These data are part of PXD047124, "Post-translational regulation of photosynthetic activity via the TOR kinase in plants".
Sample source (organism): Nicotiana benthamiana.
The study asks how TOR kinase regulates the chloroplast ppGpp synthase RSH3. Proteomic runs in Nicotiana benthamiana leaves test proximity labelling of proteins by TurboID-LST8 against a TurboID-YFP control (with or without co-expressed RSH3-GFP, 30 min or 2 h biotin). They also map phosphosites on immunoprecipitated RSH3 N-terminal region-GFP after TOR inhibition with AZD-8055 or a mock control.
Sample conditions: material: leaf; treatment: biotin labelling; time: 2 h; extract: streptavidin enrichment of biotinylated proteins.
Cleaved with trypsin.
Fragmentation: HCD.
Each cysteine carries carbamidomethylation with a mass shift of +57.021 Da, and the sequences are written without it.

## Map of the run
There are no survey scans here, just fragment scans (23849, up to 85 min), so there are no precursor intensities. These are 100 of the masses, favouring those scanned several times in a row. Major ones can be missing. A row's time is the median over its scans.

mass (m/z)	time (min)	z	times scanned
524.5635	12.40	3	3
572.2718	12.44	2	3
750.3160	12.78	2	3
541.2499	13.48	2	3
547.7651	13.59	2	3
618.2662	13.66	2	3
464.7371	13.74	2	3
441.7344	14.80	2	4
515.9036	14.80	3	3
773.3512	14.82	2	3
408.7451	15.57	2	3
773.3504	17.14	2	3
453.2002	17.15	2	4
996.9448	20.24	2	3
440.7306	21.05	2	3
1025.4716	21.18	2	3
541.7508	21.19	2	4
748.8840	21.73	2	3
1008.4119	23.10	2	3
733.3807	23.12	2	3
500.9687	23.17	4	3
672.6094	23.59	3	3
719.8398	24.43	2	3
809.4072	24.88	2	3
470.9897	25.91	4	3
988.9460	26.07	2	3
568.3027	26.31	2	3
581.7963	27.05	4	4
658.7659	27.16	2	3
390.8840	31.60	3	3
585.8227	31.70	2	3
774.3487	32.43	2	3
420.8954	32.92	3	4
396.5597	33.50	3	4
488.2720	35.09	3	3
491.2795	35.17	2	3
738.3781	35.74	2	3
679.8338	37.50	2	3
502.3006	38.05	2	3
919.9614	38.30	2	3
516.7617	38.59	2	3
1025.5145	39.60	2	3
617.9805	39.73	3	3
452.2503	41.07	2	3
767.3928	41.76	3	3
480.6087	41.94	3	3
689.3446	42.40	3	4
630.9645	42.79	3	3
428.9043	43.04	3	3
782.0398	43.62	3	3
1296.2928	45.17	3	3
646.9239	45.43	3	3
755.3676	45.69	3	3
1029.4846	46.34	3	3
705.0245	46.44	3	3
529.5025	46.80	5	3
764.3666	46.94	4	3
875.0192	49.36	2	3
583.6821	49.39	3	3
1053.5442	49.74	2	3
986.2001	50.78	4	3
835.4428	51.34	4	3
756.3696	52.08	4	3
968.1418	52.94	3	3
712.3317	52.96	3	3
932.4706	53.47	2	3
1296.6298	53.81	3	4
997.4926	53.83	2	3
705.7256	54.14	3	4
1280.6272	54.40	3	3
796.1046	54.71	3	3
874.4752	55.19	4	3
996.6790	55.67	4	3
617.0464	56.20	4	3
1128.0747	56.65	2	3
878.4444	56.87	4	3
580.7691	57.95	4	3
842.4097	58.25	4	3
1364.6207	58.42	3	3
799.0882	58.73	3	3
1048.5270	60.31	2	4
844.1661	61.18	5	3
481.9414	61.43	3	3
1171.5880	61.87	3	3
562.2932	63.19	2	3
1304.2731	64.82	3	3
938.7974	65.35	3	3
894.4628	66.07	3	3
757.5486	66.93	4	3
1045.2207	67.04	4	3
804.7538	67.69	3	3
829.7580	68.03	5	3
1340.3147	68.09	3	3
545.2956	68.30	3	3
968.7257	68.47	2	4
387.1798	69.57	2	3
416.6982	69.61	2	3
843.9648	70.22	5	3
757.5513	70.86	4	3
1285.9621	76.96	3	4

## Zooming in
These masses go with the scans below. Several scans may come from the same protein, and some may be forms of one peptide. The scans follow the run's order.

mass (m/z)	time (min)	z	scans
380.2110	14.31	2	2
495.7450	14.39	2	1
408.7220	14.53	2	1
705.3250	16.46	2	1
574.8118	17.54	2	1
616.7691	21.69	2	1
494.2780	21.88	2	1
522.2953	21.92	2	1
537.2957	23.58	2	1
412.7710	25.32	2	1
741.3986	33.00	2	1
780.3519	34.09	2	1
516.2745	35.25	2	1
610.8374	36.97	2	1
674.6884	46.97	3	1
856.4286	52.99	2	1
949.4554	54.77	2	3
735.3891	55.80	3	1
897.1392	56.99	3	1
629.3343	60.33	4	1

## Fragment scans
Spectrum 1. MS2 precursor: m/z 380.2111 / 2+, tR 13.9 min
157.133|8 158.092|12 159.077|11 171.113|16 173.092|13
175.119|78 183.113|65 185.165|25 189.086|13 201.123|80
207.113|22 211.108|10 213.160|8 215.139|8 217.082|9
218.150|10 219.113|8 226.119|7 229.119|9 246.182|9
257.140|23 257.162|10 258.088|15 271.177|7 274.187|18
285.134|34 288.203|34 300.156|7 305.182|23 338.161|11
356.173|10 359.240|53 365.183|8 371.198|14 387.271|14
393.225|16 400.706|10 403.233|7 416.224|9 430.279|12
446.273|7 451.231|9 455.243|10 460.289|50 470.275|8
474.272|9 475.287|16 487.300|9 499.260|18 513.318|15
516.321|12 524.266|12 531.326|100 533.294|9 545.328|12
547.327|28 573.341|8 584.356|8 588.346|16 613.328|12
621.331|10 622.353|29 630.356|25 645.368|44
Peaks accounted for: y(2)-NH3 (201.12), y(2) (218.15), a(2) (257.14), b(2) (285.13), y(3) (305.18), b(3)-H2O (338.16), b(3) (356.17), b(4) (455.24), y(5) (475.29), b(5)-H2O (524.27), y(6) (622.35)
Call: HFAVSAK
Estimated probability: 0.95

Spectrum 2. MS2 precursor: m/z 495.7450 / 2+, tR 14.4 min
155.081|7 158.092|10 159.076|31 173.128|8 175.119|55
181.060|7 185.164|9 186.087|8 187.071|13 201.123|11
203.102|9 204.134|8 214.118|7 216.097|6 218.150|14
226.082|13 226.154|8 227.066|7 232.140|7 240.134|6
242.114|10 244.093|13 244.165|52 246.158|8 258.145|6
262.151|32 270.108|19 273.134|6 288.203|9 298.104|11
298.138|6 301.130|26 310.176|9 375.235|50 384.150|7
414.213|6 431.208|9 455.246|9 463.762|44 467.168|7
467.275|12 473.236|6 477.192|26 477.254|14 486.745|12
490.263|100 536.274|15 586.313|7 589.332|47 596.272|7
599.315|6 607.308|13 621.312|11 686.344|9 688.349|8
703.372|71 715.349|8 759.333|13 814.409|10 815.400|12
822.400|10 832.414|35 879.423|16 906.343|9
Peaks accounted for: y(1)-NH3 (158.09), b(2) (159.08), int. IS-CO (173.13), y(1) (175.12), int. IS (201.12), int. NV (214.12), int. EN-CO (216.10), int. EN-H2O (226.08), int. EN (244.09), y(2) (262.15), b(3)-H2O (270.11), y(3) (375.24), b(4)-H2O (384.15), y(4)-NH3 (473.24), p-H2O++ (486.75), y(4) (490.26), y(5) (589.33), y(6)-NH3 (686.34), y(6) (703.37), y(7)-H2O (814.41), y(7) (832.41)
Call: GTENVDISR
Estimated probability: 0.99

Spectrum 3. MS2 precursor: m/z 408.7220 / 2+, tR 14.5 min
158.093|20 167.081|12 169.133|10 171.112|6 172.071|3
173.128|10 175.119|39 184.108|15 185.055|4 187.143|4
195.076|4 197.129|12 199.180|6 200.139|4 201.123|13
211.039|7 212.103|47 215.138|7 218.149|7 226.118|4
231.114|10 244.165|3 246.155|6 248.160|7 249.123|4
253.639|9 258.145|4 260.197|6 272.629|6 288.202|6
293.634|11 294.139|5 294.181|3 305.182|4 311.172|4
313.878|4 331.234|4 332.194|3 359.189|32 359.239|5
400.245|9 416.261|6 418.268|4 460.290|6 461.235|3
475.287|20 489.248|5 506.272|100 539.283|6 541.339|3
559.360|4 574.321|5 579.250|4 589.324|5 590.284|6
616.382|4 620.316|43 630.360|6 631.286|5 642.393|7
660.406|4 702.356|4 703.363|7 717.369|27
Peaks accounted for: y(1)-NH3 (158.09), a(2) (169.13), y(1) (175.12), int. PN-CO (184.11), b(2) (197.13), int. PN (212.10), y(4)++ (253.64), b(3) (311.17), y(6)++ (359.19), y(4)-NH3 (489.25), y(4) (506.27), y(5) (620.32), y(6) (717.37)
Call: VPNPAYR
Estimated probability: 0.85
Next best: none of these (0.15)

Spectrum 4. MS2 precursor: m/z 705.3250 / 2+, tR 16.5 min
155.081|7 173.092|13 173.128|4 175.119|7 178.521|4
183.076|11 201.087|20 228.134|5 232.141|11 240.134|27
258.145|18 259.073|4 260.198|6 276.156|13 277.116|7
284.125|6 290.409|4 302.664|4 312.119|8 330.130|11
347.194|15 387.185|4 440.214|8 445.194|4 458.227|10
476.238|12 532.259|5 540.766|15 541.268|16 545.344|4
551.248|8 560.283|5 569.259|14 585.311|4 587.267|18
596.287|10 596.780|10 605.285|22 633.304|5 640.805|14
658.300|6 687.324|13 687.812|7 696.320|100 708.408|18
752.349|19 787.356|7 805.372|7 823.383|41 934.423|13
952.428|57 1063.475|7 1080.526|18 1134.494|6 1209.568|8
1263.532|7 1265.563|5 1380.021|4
Peaks accounted for: a(2) (173.09), b(2)-H2O (183.08), b(2) (201.09), y(2)-H2O (258.15), y(2) (276.16), b(3)-H2O (312.12), b(3) (330.13), y(3) (347.19), int. EKE (387.19), b(4)-H2O (440.21), b(4) (458.23), y(4) (476.24), y(9)-NH3++ (532.26), y(9)++ (540.77), y(9)++ iso1 (541.27), b(5)-H2O (569.26), b(5) (587.27), y(10)-H2O++ (596.29), y(10)-NH3++ (596.78), y(5) (605.29), y(11)++ (640.81), b(6) (658.30), p-H2O++ (696.32), y(6) (752.35), b(7)-H2O (787.36), b(7) (805.37), y(7) (823.38), b(8) (934.42), y(8) (952.43), b(9) (1063.48), y(9) (1080.53), b(10) (1134.49), y(10) (1209.57), b(11) (1263.53)
Call: EAEKEAFEEAEK
Estimated probability: 0.99

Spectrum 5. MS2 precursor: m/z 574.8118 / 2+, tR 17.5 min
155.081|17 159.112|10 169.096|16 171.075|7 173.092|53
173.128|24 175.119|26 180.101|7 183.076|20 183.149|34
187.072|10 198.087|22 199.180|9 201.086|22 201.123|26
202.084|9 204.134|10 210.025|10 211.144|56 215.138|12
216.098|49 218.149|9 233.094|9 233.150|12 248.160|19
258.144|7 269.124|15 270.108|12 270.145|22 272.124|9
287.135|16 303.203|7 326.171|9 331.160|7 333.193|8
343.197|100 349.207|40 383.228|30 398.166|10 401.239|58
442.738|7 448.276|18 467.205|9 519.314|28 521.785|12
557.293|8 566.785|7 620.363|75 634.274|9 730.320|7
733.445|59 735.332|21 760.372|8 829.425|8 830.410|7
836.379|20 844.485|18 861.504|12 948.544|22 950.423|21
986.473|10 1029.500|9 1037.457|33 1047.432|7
Peaks accounted for: a(2) (173.09), b(2)-H2O (183.08), b(2) (201.09), y(2) (248.16), int. ASQ-H2O (269.12), b(3)-H2O (270.11), int. ASQ (287.14), int. QLT (343.20), y(3) (349.21), b(4)-H2O (398.17), y(4) (448.28), y(5) (519.31), y(6) (620.36), y(7) (733.45), y(8)-NH3 (844.49), y(8) (861.50), y(9) (948.54)
Call: EASQLTAVTTK
Estimated probability: 0.99

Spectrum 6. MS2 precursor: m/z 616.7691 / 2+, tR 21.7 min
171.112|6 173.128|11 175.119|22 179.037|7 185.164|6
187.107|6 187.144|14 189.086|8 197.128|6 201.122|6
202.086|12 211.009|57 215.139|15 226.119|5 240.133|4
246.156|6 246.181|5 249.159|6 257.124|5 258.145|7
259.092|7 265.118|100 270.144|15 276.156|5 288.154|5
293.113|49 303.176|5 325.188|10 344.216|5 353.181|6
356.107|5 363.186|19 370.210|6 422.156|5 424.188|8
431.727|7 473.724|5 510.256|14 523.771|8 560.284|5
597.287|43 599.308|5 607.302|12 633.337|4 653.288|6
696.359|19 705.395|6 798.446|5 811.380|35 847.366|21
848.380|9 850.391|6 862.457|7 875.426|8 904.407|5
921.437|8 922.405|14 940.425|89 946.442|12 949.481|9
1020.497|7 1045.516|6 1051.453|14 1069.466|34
Peaks accounted for: int. VS (187.11), y(2)-H2O (258.15), int. EE (259.09), a(2) (265.12), y(2) (276.16), b(2) (293.11), y(3) (363.19), b(3) (422.16), y(4) (510.26), y(5) (597.29), y(6) (696.36), y(7) (811.38), y(8)-H2O (922.41), y(8) (940.43), y(9)-H2O (1051.45), y(9) (1069.47)
Call: YEEDVSFSEK
Estimated probability: 0.99

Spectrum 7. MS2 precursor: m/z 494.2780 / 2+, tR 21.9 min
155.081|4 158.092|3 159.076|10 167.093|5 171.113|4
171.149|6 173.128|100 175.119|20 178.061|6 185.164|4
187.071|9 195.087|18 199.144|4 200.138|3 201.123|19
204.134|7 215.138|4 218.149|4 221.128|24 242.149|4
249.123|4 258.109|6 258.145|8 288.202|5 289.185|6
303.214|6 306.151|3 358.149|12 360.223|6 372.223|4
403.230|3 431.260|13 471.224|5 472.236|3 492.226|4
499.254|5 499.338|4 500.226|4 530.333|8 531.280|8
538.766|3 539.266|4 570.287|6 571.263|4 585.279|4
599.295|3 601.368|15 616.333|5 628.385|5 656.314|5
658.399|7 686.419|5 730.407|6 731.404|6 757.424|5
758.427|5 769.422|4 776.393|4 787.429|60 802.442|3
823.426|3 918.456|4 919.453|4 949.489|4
Peaks accounted for: int. GE-CO (159.08), int. LG (171.11), a(2) (173.13), int. GE (187.07), y(2)-H2O (200.14), b(2) (201.12), y(2) (218.15), int. AVA (242.15), int. GEA (258.11), b(3) (258.15), y(3) (289.19), y(4) (360.22), y(5) (431.26), y(6) (530.33), y(7) (601.37), y(8) (730.41), y(9)-H2O (769.42), y(9) (787.43), b(10)-H2O (823.43)
Call: SLGEAVAAAAK
Estimated probability: 0.99

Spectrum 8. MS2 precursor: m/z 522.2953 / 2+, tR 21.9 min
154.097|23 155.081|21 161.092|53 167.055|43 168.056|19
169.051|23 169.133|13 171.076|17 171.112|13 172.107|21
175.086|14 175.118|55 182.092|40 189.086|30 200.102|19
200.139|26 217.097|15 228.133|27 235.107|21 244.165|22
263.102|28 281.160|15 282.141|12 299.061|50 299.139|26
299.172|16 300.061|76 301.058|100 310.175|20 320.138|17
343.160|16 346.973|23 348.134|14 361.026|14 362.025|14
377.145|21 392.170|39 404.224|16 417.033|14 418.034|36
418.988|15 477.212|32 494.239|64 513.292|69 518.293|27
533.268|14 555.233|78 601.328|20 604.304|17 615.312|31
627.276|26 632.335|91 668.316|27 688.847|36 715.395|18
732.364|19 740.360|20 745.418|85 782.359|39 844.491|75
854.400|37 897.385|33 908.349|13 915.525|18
Peaks accounted for: a(2) (172.11), y(1) (175.12), b(2)-H2O (182.09), b(2) (200.10), b(3)-H2O (281.16), b(3)-NH3 (282.14), b(3) (299.17), p-H2O++ (513.29), y(4) (518.29), y(5)-NH3 (615.31), y(5) (632.34), y(6) (745.42), y(7) (844.49), y(8) (915.53)
Call: QAVINTLER
Estimated probability: 0.99

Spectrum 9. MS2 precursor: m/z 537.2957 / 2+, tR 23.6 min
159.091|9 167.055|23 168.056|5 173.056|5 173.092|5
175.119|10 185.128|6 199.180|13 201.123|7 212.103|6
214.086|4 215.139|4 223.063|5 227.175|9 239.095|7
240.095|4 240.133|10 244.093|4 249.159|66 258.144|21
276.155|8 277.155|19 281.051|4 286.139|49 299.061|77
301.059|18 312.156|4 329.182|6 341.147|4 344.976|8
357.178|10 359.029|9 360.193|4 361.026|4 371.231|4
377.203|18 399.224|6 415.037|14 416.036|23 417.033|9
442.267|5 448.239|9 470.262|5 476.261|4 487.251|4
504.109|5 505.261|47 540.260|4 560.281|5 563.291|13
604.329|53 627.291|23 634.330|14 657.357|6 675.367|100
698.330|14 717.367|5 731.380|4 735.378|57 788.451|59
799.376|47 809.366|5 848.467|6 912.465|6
Peaks accounted for: b(2) (173.06), a(3) (258.14), y(2) (276.16), b(3) (286.14), y(7)-H2O++ (329.18), a(4) (371.23), y(3) (377.20), b(4) (399.22), y(9)-H2O++ (442.27), y(4) (448.24), b(5) (470.26), y(5)-H2O (487.25), y(5) (505.26), y(6) (604.33), y(7)-H2O (657.36), y(7) (675.37), y(8) (788.45)
Call: GDILAVGATEK
Estimated probability: 0.99

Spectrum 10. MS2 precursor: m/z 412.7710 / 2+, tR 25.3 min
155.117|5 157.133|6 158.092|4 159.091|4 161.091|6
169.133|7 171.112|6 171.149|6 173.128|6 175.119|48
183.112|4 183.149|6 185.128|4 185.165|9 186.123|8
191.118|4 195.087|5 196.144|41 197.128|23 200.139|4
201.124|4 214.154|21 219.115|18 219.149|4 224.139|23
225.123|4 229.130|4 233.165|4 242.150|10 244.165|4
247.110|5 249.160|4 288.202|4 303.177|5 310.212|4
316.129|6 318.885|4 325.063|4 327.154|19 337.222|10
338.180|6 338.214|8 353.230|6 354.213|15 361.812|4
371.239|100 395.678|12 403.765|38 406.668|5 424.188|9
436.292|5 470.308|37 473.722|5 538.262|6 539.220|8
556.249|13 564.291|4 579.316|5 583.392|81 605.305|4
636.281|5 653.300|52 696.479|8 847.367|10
Peaks accounted for: y(1)-NH3 (158.09), int. VP-CO (169.13), y(1) (175.12), int. VP (197.13), a(2) (214.15), b(2)-H2O (224.14), b(2)-NH3 (225.12), b(2) (242.15), int. LVP (310.21), b(3)-H2O (337.22), y(3)-H2O (353.23), y(3)-NH3 (354.21), y(3) (371.24), p-H2O++ (403.77), b(4)-H2O (436.29), y(4) (470.31), y(5) (583.39), y(6) (696.48)
Call: QLLVPVR
Estimated probability: 0.99

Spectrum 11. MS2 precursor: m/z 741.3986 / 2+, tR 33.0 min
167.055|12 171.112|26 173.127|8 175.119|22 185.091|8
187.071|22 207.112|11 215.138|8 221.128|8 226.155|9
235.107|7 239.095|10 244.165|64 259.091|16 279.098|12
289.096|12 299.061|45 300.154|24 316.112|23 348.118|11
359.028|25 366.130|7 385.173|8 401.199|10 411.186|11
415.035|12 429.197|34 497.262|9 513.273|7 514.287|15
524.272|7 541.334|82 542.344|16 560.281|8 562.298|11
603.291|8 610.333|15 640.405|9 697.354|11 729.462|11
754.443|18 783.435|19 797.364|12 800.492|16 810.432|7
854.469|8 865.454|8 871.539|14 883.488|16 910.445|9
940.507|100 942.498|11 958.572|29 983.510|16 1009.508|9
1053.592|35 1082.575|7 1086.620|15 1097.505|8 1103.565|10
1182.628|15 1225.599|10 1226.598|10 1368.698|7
Peaks accounted for: y(2)-H2O (226.16), y(2) (244.17), b(3) (300.15), int. ADE (316.11), b(4)-H2O (411.19), b(4) (429.20), b(5)-H2O (524.27), y(5) (541.33), y(6) (640.41), y(7) (754.44), y(8) (883.49), y(9) (940.51), y(10) (1053.59), y(11) (1182.63), y(13) (1368.70)
Call: LADELGENVPSLPK
Estimated probability: 0.75
Next best: none of these (0.25)

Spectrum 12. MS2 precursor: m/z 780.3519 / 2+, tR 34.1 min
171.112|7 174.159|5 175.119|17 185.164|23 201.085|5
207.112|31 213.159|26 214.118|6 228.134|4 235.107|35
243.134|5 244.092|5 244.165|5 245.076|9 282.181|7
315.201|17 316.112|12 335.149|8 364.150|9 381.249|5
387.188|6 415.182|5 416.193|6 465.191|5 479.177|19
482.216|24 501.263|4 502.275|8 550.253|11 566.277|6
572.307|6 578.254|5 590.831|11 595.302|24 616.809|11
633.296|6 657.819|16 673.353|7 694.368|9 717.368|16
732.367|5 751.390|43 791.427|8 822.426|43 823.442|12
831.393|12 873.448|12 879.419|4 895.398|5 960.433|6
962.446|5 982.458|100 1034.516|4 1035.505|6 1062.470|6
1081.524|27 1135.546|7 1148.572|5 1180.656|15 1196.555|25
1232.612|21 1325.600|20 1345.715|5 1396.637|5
Peaks accounted for: y(1) (175.12), int. VI-CO (185.16), int. AE (201.09), a(2) (207.11), int. VI (213.16), int. AGV (228.13), b(2) (235.11), int. ED (245.08), int. AED (316.11), y(2) (335.15), b(3) (364.15), int. AEDV (415.18), y(3)-NH3 (465.19), b(4) (479.18), y(3) (482.22), y(4) (595.30), y(5) (694.37), y(6) (751.39), y(7) (822.43), y(8) (982.46), y(9) (1081.52), y(10) (1196.56), y(11) (1325.60), y(12) (1396.64)
Call: YAEDVCAGVIFCR
Estimated probability: 0.99

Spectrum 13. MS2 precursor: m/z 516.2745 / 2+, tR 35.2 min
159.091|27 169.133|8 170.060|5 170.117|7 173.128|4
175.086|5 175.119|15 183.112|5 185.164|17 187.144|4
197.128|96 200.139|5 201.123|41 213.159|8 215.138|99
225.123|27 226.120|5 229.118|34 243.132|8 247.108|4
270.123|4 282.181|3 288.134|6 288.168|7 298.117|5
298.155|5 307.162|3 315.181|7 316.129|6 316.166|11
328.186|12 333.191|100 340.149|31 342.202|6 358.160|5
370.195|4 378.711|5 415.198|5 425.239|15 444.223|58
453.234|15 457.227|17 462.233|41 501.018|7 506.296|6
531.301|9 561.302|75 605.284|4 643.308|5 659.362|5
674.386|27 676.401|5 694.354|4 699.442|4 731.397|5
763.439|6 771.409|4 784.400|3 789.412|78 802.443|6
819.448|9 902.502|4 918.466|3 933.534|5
Peaks accounted for: imm. W (159.09), int. LV-CO (185.16), int. ID-CO (201.12), int. LV (213.16), a(2) (215.14), b(2)-H2O (225.12), int. ID (229.12), b(2) (243.13), int. EW-CO (288.13), int. EW-H2O (298.12), y(2)-H2O (315.18), int. EW (316.13), y(2)-NH3 (316.17), int. DLV (328.19), y(2) (333.19), b(3)-H2O (340.15), int. IDL (342.20), b(3) (358.16), int. VEW (415.20), y(3)-H2O (444.22), b(4)-H2O (453.23), int. DLVE (457.23), y(3) (462.23), y(4) (561.30), y(5) (674.39), y(6)-H2O (771.41), y(6) (789.41), y(7) (902.50)
Call: EIDLVEWK
Estimated probability: 0.99

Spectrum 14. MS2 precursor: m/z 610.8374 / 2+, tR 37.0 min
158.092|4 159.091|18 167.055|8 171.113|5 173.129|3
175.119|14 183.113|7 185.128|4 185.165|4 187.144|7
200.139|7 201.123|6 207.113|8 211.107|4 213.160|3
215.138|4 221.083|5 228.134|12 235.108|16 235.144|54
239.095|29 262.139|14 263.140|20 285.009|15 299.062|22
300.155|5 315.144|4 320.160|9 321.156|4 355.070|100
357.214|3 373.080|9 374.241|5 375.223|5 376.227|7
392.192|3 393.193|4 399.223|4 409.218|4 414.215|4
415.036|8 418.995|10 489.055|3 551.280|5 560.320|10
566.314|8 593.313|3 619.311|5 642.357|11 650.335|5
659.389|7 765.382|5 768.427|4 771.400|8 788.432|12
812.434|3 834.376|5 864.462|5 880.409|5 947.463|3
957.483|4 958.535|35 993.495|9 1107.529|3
Peaks accounted for: imm. W (159.09), a(2) (235.14), b(2) (263.14), int. GIE (300.16), b(3) (320.16), y(3)-NH3 (357.21), y(3) (374.24), int. VGIE (399.22), int. VWQ (414.22), y(4) (560.32), y(5)-NH3 (642.36), y(5) (659.39), y(6)-NH3 (771.40), y(6) (788.43), b(8)-H2O (957.48), y(8) (958.54)
Call: YVGIEVWQVK
Estimated probability: 0.99

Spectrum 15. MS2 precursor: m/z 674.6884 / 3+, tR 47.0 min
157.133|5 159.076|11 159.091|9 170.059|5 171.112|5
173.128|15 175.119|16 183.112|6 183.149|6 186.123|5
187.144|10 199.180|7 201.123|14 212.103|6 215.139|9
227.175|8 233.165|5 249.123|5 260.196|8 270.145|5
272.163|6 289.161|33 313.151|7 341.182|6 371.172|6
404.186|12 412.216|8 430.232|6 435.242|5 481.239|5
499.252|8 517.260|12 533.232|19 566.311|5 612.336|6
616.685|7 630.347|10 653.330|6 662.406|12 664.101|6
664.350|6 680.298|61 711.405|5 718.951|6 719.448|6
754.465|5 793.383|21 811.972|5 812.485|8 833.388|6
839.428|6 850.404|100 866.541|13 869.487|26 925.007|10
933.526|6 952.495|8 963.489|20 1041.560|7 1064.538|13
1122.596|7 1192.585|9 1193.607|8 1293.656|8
Peaks accounted for: int. SA (159.08), int. LG (171.11), a(2) (173.13), y(1) (175.12), b(2)-H2O (183.11), int. TL-CO (187.14), b(2) (201.12), int. TL (215.14), b(3)-H2O (270.15), y(2) (289.16), b(4)-H2O (341.18), y(3) (404.19), b(6)-H2O (499.25), b(6) (517.26), y(4) (533.23), b(7)-H2O (612.34), b(7) (630.35), y(5) (680.30), b(8)-H2O (711.41), y(6) (793.38), y(7) (850.40), y(8) (963.49), b(12)-H2O (1041.56), y(9) (1064.54), y(11) (1192.59)
Call: LSSASAIVTGATLGIFEDNR
Estimated probability: 0.99

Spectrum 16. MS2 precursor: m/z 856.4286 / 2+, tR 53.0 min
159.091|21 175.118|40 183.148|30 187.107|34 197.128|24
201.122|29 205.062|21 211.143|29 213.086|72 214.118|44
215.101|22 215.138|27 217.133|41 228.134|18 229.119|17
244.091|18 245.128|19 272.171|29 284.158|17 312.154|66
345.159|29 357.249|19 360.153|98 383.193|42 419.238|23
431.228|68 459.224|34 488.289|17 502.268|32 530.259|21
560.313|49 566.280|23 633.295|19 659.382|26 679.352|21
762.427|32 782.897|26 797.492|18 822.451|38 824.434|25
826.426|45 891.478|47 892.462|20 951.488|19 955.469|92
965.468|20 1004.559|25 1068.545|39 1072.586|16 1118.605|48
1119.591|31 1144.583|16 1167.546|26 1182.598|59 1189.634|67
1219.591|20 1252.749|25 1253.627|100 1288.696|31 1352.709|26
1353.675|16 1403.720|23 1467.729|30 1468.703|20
Peaks accounted for: y(1) (175.12), a(2) (217.13), b(2) (245.13), y(2) (272.17), int. PDV (312.15), b(3) (360.15), int. PDVA (383.19), y(3) (419.24), a(4) (431.23), b(4) (459.22), a(5) (502.27), b(5) (530.26), y(4) (566.28), y(5) (679.35), y(6)-CH4SO (762.43), y(13)++ (782.90), y(6) (826.43), y(7) (955.47), y(8)-CH4SO (1004.56), y(8) (1068.55), y(9) (1182.60), y(10)-CH4SO (1189.63), y(10) (1253.63), y(11)-CH4SO (1288.70), y(11) (1352.71), y(12)-CH4SO (1403.72), y(12) (1467.73)
Call: FPDVANLEFLM[+15.9949]FPR
Estimated probability: 0.99

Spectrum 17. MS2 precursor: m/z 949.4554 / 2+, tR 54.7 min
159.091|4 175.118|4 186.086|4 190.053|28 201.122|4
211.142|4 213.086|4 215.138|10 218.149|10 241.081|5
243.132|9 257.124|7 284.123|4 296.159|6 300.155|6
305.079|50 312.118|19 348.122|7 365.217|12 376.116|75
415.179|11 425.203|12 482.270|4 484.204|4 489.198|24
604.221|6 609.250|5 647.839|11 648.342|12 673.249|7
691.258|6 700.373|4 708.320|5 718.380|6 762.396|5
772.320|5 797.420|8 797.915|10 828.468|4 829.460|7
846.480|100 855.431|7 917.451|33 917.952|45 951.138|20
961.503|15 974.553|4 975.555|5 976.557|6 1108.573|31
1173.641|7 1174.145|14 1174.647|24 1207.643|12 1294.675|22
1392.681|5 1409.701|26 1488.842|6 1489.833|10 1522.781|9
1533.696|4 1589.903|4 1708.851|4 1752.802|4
Peaks accounted for: b(1) (190.05), y(2)-NH3 (201.12), int. PL (211.14), int. DP (213.09), y(2) (218.15), b(2)-CH4SO (241.08), int. DAL (300.16), b(2) (305.08), b(3)-CH4SO (312.12), a(3) (348.12), y(3) (365.22), b(3) (376.12), int. DALD (415.18), b(4)-CH4SO (425.20), int. DPLR (482.27), b(4) (489.20), b(5) (604.22), y(11)++ (647.84), y(11)++ iso1 (648.34), b(6)-H2O (673.25), b(6) (691.26), int. PLRDFA (700.37), b(7)-H2O (772.32), y(14)++ (797.42), y(14)++ iso1 (797.92), y(7)-H2O (828.47), y(7)-NH3 (829.46), y(7) (846.48), p-CH4SO++ (917.45), p-CH4SO++ iso1 (917.95), y(8) (961.50), y(9) (1108.57), y(10) (1207.64), y(11) (1294.68), y(12)-NH3 (1392.68), y(12) (1409.70), y(13) (1522.78), b(13) (1533.70), y(15) (1708.85)
Call: [+42.0106]-M[+15.9949]DALDSVFDPLRDFAK
Estimated probability: 0.99

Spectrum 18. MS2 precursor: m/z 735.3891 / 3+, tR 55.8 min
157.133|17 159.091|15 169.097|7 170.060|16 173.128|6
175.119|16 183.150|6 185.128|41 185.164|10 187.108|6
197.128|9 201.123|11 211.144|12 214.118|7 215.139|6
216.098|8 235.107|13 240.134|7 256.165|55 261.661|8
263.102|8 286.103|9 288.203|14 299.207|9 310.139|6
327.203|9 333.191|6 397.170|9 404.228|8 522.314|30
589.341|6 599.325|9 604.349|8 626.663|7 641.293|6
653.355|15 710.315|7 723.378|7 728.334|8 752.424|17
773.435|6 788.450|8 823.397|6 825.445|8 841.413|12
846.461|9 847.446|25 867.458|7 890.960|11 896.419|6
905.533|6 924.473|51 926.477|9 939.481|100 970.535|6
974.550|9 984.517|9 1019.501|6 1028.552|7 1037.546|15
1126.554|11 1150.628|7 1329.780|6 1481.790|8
Peaks accounted for: a(2) (157.13), int. AP (169.10), int. SL-CO (173.13), y(1) (175.12), b(2) (185.13), int. SL (201.12), int. AAA (214.12), int. FS (235.11), int. AAP (240.13), b(3) (256.17), y(4)++ (261.66), y(2) (288.20), a(4) (299.21), int. PPD (310.14), b(4) (327.20), int. PPDS (397.17), y(4) (522.31), int. PPDSPF (641.29), y(5) (653.36), y(6) (752.42), y(7) (867.46), y(16)++ (890.96), y(8) (924.47), y(17)++ (939.48), y(9) (1037.55), y(13) (1481.79)
Call: LAAAPPDSPFSLLGDVMPHLR
Estimated probability: 0.99

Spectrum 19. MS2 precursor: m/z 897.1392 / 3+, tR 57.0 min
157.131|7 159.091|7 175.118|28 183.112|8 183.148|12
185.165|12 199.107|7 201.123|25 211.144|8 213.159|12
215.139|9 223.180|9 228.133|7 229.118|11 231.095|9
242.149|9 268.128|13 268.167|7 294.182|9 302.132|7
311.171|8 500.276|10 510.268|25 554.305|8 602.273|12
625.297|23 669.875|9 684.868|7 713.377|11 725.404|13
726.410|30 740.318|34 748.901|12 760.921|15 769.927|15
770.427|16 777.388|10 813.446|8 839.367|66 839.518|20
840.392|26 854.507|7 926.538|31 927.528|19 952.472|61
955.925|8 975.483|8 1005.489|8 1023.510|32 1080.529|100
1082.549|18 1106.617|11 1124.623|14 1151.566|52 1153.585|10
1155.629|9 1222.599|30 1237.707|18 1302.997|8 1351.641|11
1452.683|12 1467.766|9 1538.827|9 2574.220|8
Peaks accounted for: y(1) (175.12), int. IS-H2O (183.11), int. IV-CO (185.17), int. PT (199.11), int. IS (201.12), int. IV (213.16), int. TL (215.14), int. DL (229.12), int. TE (231.10), int. GAI (242.15), int. TEA (302.13), y(4) (510.27), b(10)-NH3++ (554.31), y(5) (625.30), b(12)++ (669.88), b(13)-H2O++ (725.40), b(6) (726.41), y(6) (740.32), b(14)-H2O++ (760.92), b(14)++ (769.93), b(14)++ iso1 (770.43), b(8) (926.54), y(8) (952.47), y(9)-H2O (1005.49), y(9) (1023.51), y(10) (1080.53), b(10)-H2O (1106.62), b(10) (1124.62), y(11) (1151.57), y(12) (1222.60), b(11) (1237.71), y(13) (1351.64), y(14) (1452.68), b(14) (1538.83)
Call: LRDLIDISPTLTEAAGAIVDDSFTR
Estimated probability: 0.98

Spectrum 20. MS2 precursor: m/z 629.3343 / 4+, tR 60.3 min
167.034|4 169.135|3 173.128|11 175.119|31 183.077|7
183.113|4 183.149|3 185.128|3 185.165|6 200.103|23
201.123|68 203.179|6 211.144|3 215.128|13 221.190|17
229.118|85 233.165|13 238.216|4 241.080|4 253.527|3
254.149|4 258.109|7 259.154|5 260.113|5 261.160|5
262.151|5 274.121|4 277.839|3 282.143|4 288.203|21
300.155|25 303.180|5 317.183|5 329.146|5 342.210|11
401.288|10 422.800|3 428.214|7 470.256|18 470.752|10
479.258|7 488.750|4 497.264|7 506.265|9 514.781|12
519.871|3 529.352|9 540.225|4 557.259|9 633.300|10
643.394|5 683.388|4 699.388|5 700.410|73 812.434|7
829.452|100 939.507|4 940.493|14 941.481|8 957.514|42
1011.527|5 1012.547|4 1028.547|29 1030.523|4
Peaks accounted for: none made
Call: not identified

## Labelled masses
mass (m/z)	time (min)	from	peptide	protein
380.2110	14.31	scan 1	HFAVSAK	Calreticulin (A0A1U7XIC5)
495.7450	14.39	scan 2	GTENVDISR	Selenoprotein O (A0A1U7YIG4)
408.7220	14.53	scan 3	VPNPAYR	Calreticulin (A0A1U7XIC5)
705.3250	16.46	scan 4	EAEKEAFEEAEK	Calreticulin (A0A1U7XIC5)
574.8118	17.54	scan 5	EASQLTAVTTK	Pre-mRNA-processing-splicing factor 8-like (A0A1U7WJD8)
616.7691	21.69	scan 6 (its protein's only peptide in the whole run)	YEEDVSFSEK	Uncharacterized protein LOC107799464 isoform X1 (A0A1S4ANN0) (rests on one peptide)
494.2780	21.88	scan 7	SLGEAVAAAAK	Leucine aminopeptidase 2, chloroplastic (A0A1U7Y8G1)
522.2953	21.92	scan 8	QAVINTLER	glycine--tRNA ligase (A0A1U7WKT7)
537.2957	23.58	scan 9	GDILAVGATEK	Leucine aminopeptidase 2, chloroplastic (A0A1U7Y8G1)
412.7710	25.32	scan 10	QLLVPVR	Uncharacterized protein LOC107828060 isoform X1 (A0AC58RT29)
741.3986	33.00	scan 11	LADELGENVPSLPK (uncertain)	-
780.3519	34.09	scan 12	YAEDVCAGVIFCR	Leucine aminopeptidase 2, chloroplastic (A0A1U7Y8G1)
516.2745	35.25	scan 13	EIDLVEWK	Leucine aminopeptidase 2, chloroplastic (A0A1U7Y8G1)
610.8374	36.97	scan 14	YVGIEVWQVK	Calreticulin (A0A1U7XIC5)
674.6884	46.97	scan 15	LSSASAIVTGATLGIFEDNR	Leucine aminopeptidase 2, chloroplastic (A0A1U7Y8G1)
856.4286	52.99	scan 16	FPDVANLEFLM[+15.9949]FPR	glycine--tRNA ligase (A0A1U7WKT7)
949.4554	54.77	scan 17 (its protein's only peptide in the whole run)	[+42.0106]-M[+15.9949]DALDSVFDPLRDFAK	Uncharacterized protein LOC104246785 (A0A1U7YA27) (rests on one peptide)
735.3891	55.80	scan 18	LAAAPPDSPFSLLGDVMPHLR	Uncharacterized protein LOC104218945 (A0A1U7VZQ7)
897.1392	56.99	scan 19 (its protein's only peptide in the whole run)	LRDLIDISPTLTEAAGAIVDDSFTR	Glycerol-3-phosphate acyltransferase 3 (A0A1U7W1J6) (rests on one peptide)
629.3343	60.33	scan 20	unlabelled	-

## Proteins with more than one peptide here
- Scans 1, 3, 4 and 14: 4 peptides of Calreticulin (LOC104234366, A0A1U7XIC5, Nicotiana sylvestris). These scans cover residues 88-94, 281-287, 328-337 and 366-377 of its 426 residues.
- Scans 7, 9, 12, 13 and 15: 5 peptides of Leucine aminopeptidase 2, chloroplastic (LOC104241851, A0A1U7Y8G1, Nicotiana sylvestris). These scans cover residues 78-96, 168-178, 201-220 and 250-262 of its 576 residues.
- Scans 8 and 16: 2 peptides of glycine--tRNA ligase (LOC104229619, A0A1U7WKT7, Nicotiana sylvestris). These scans cover residues 15-23 and 259-272 of its 621 residues.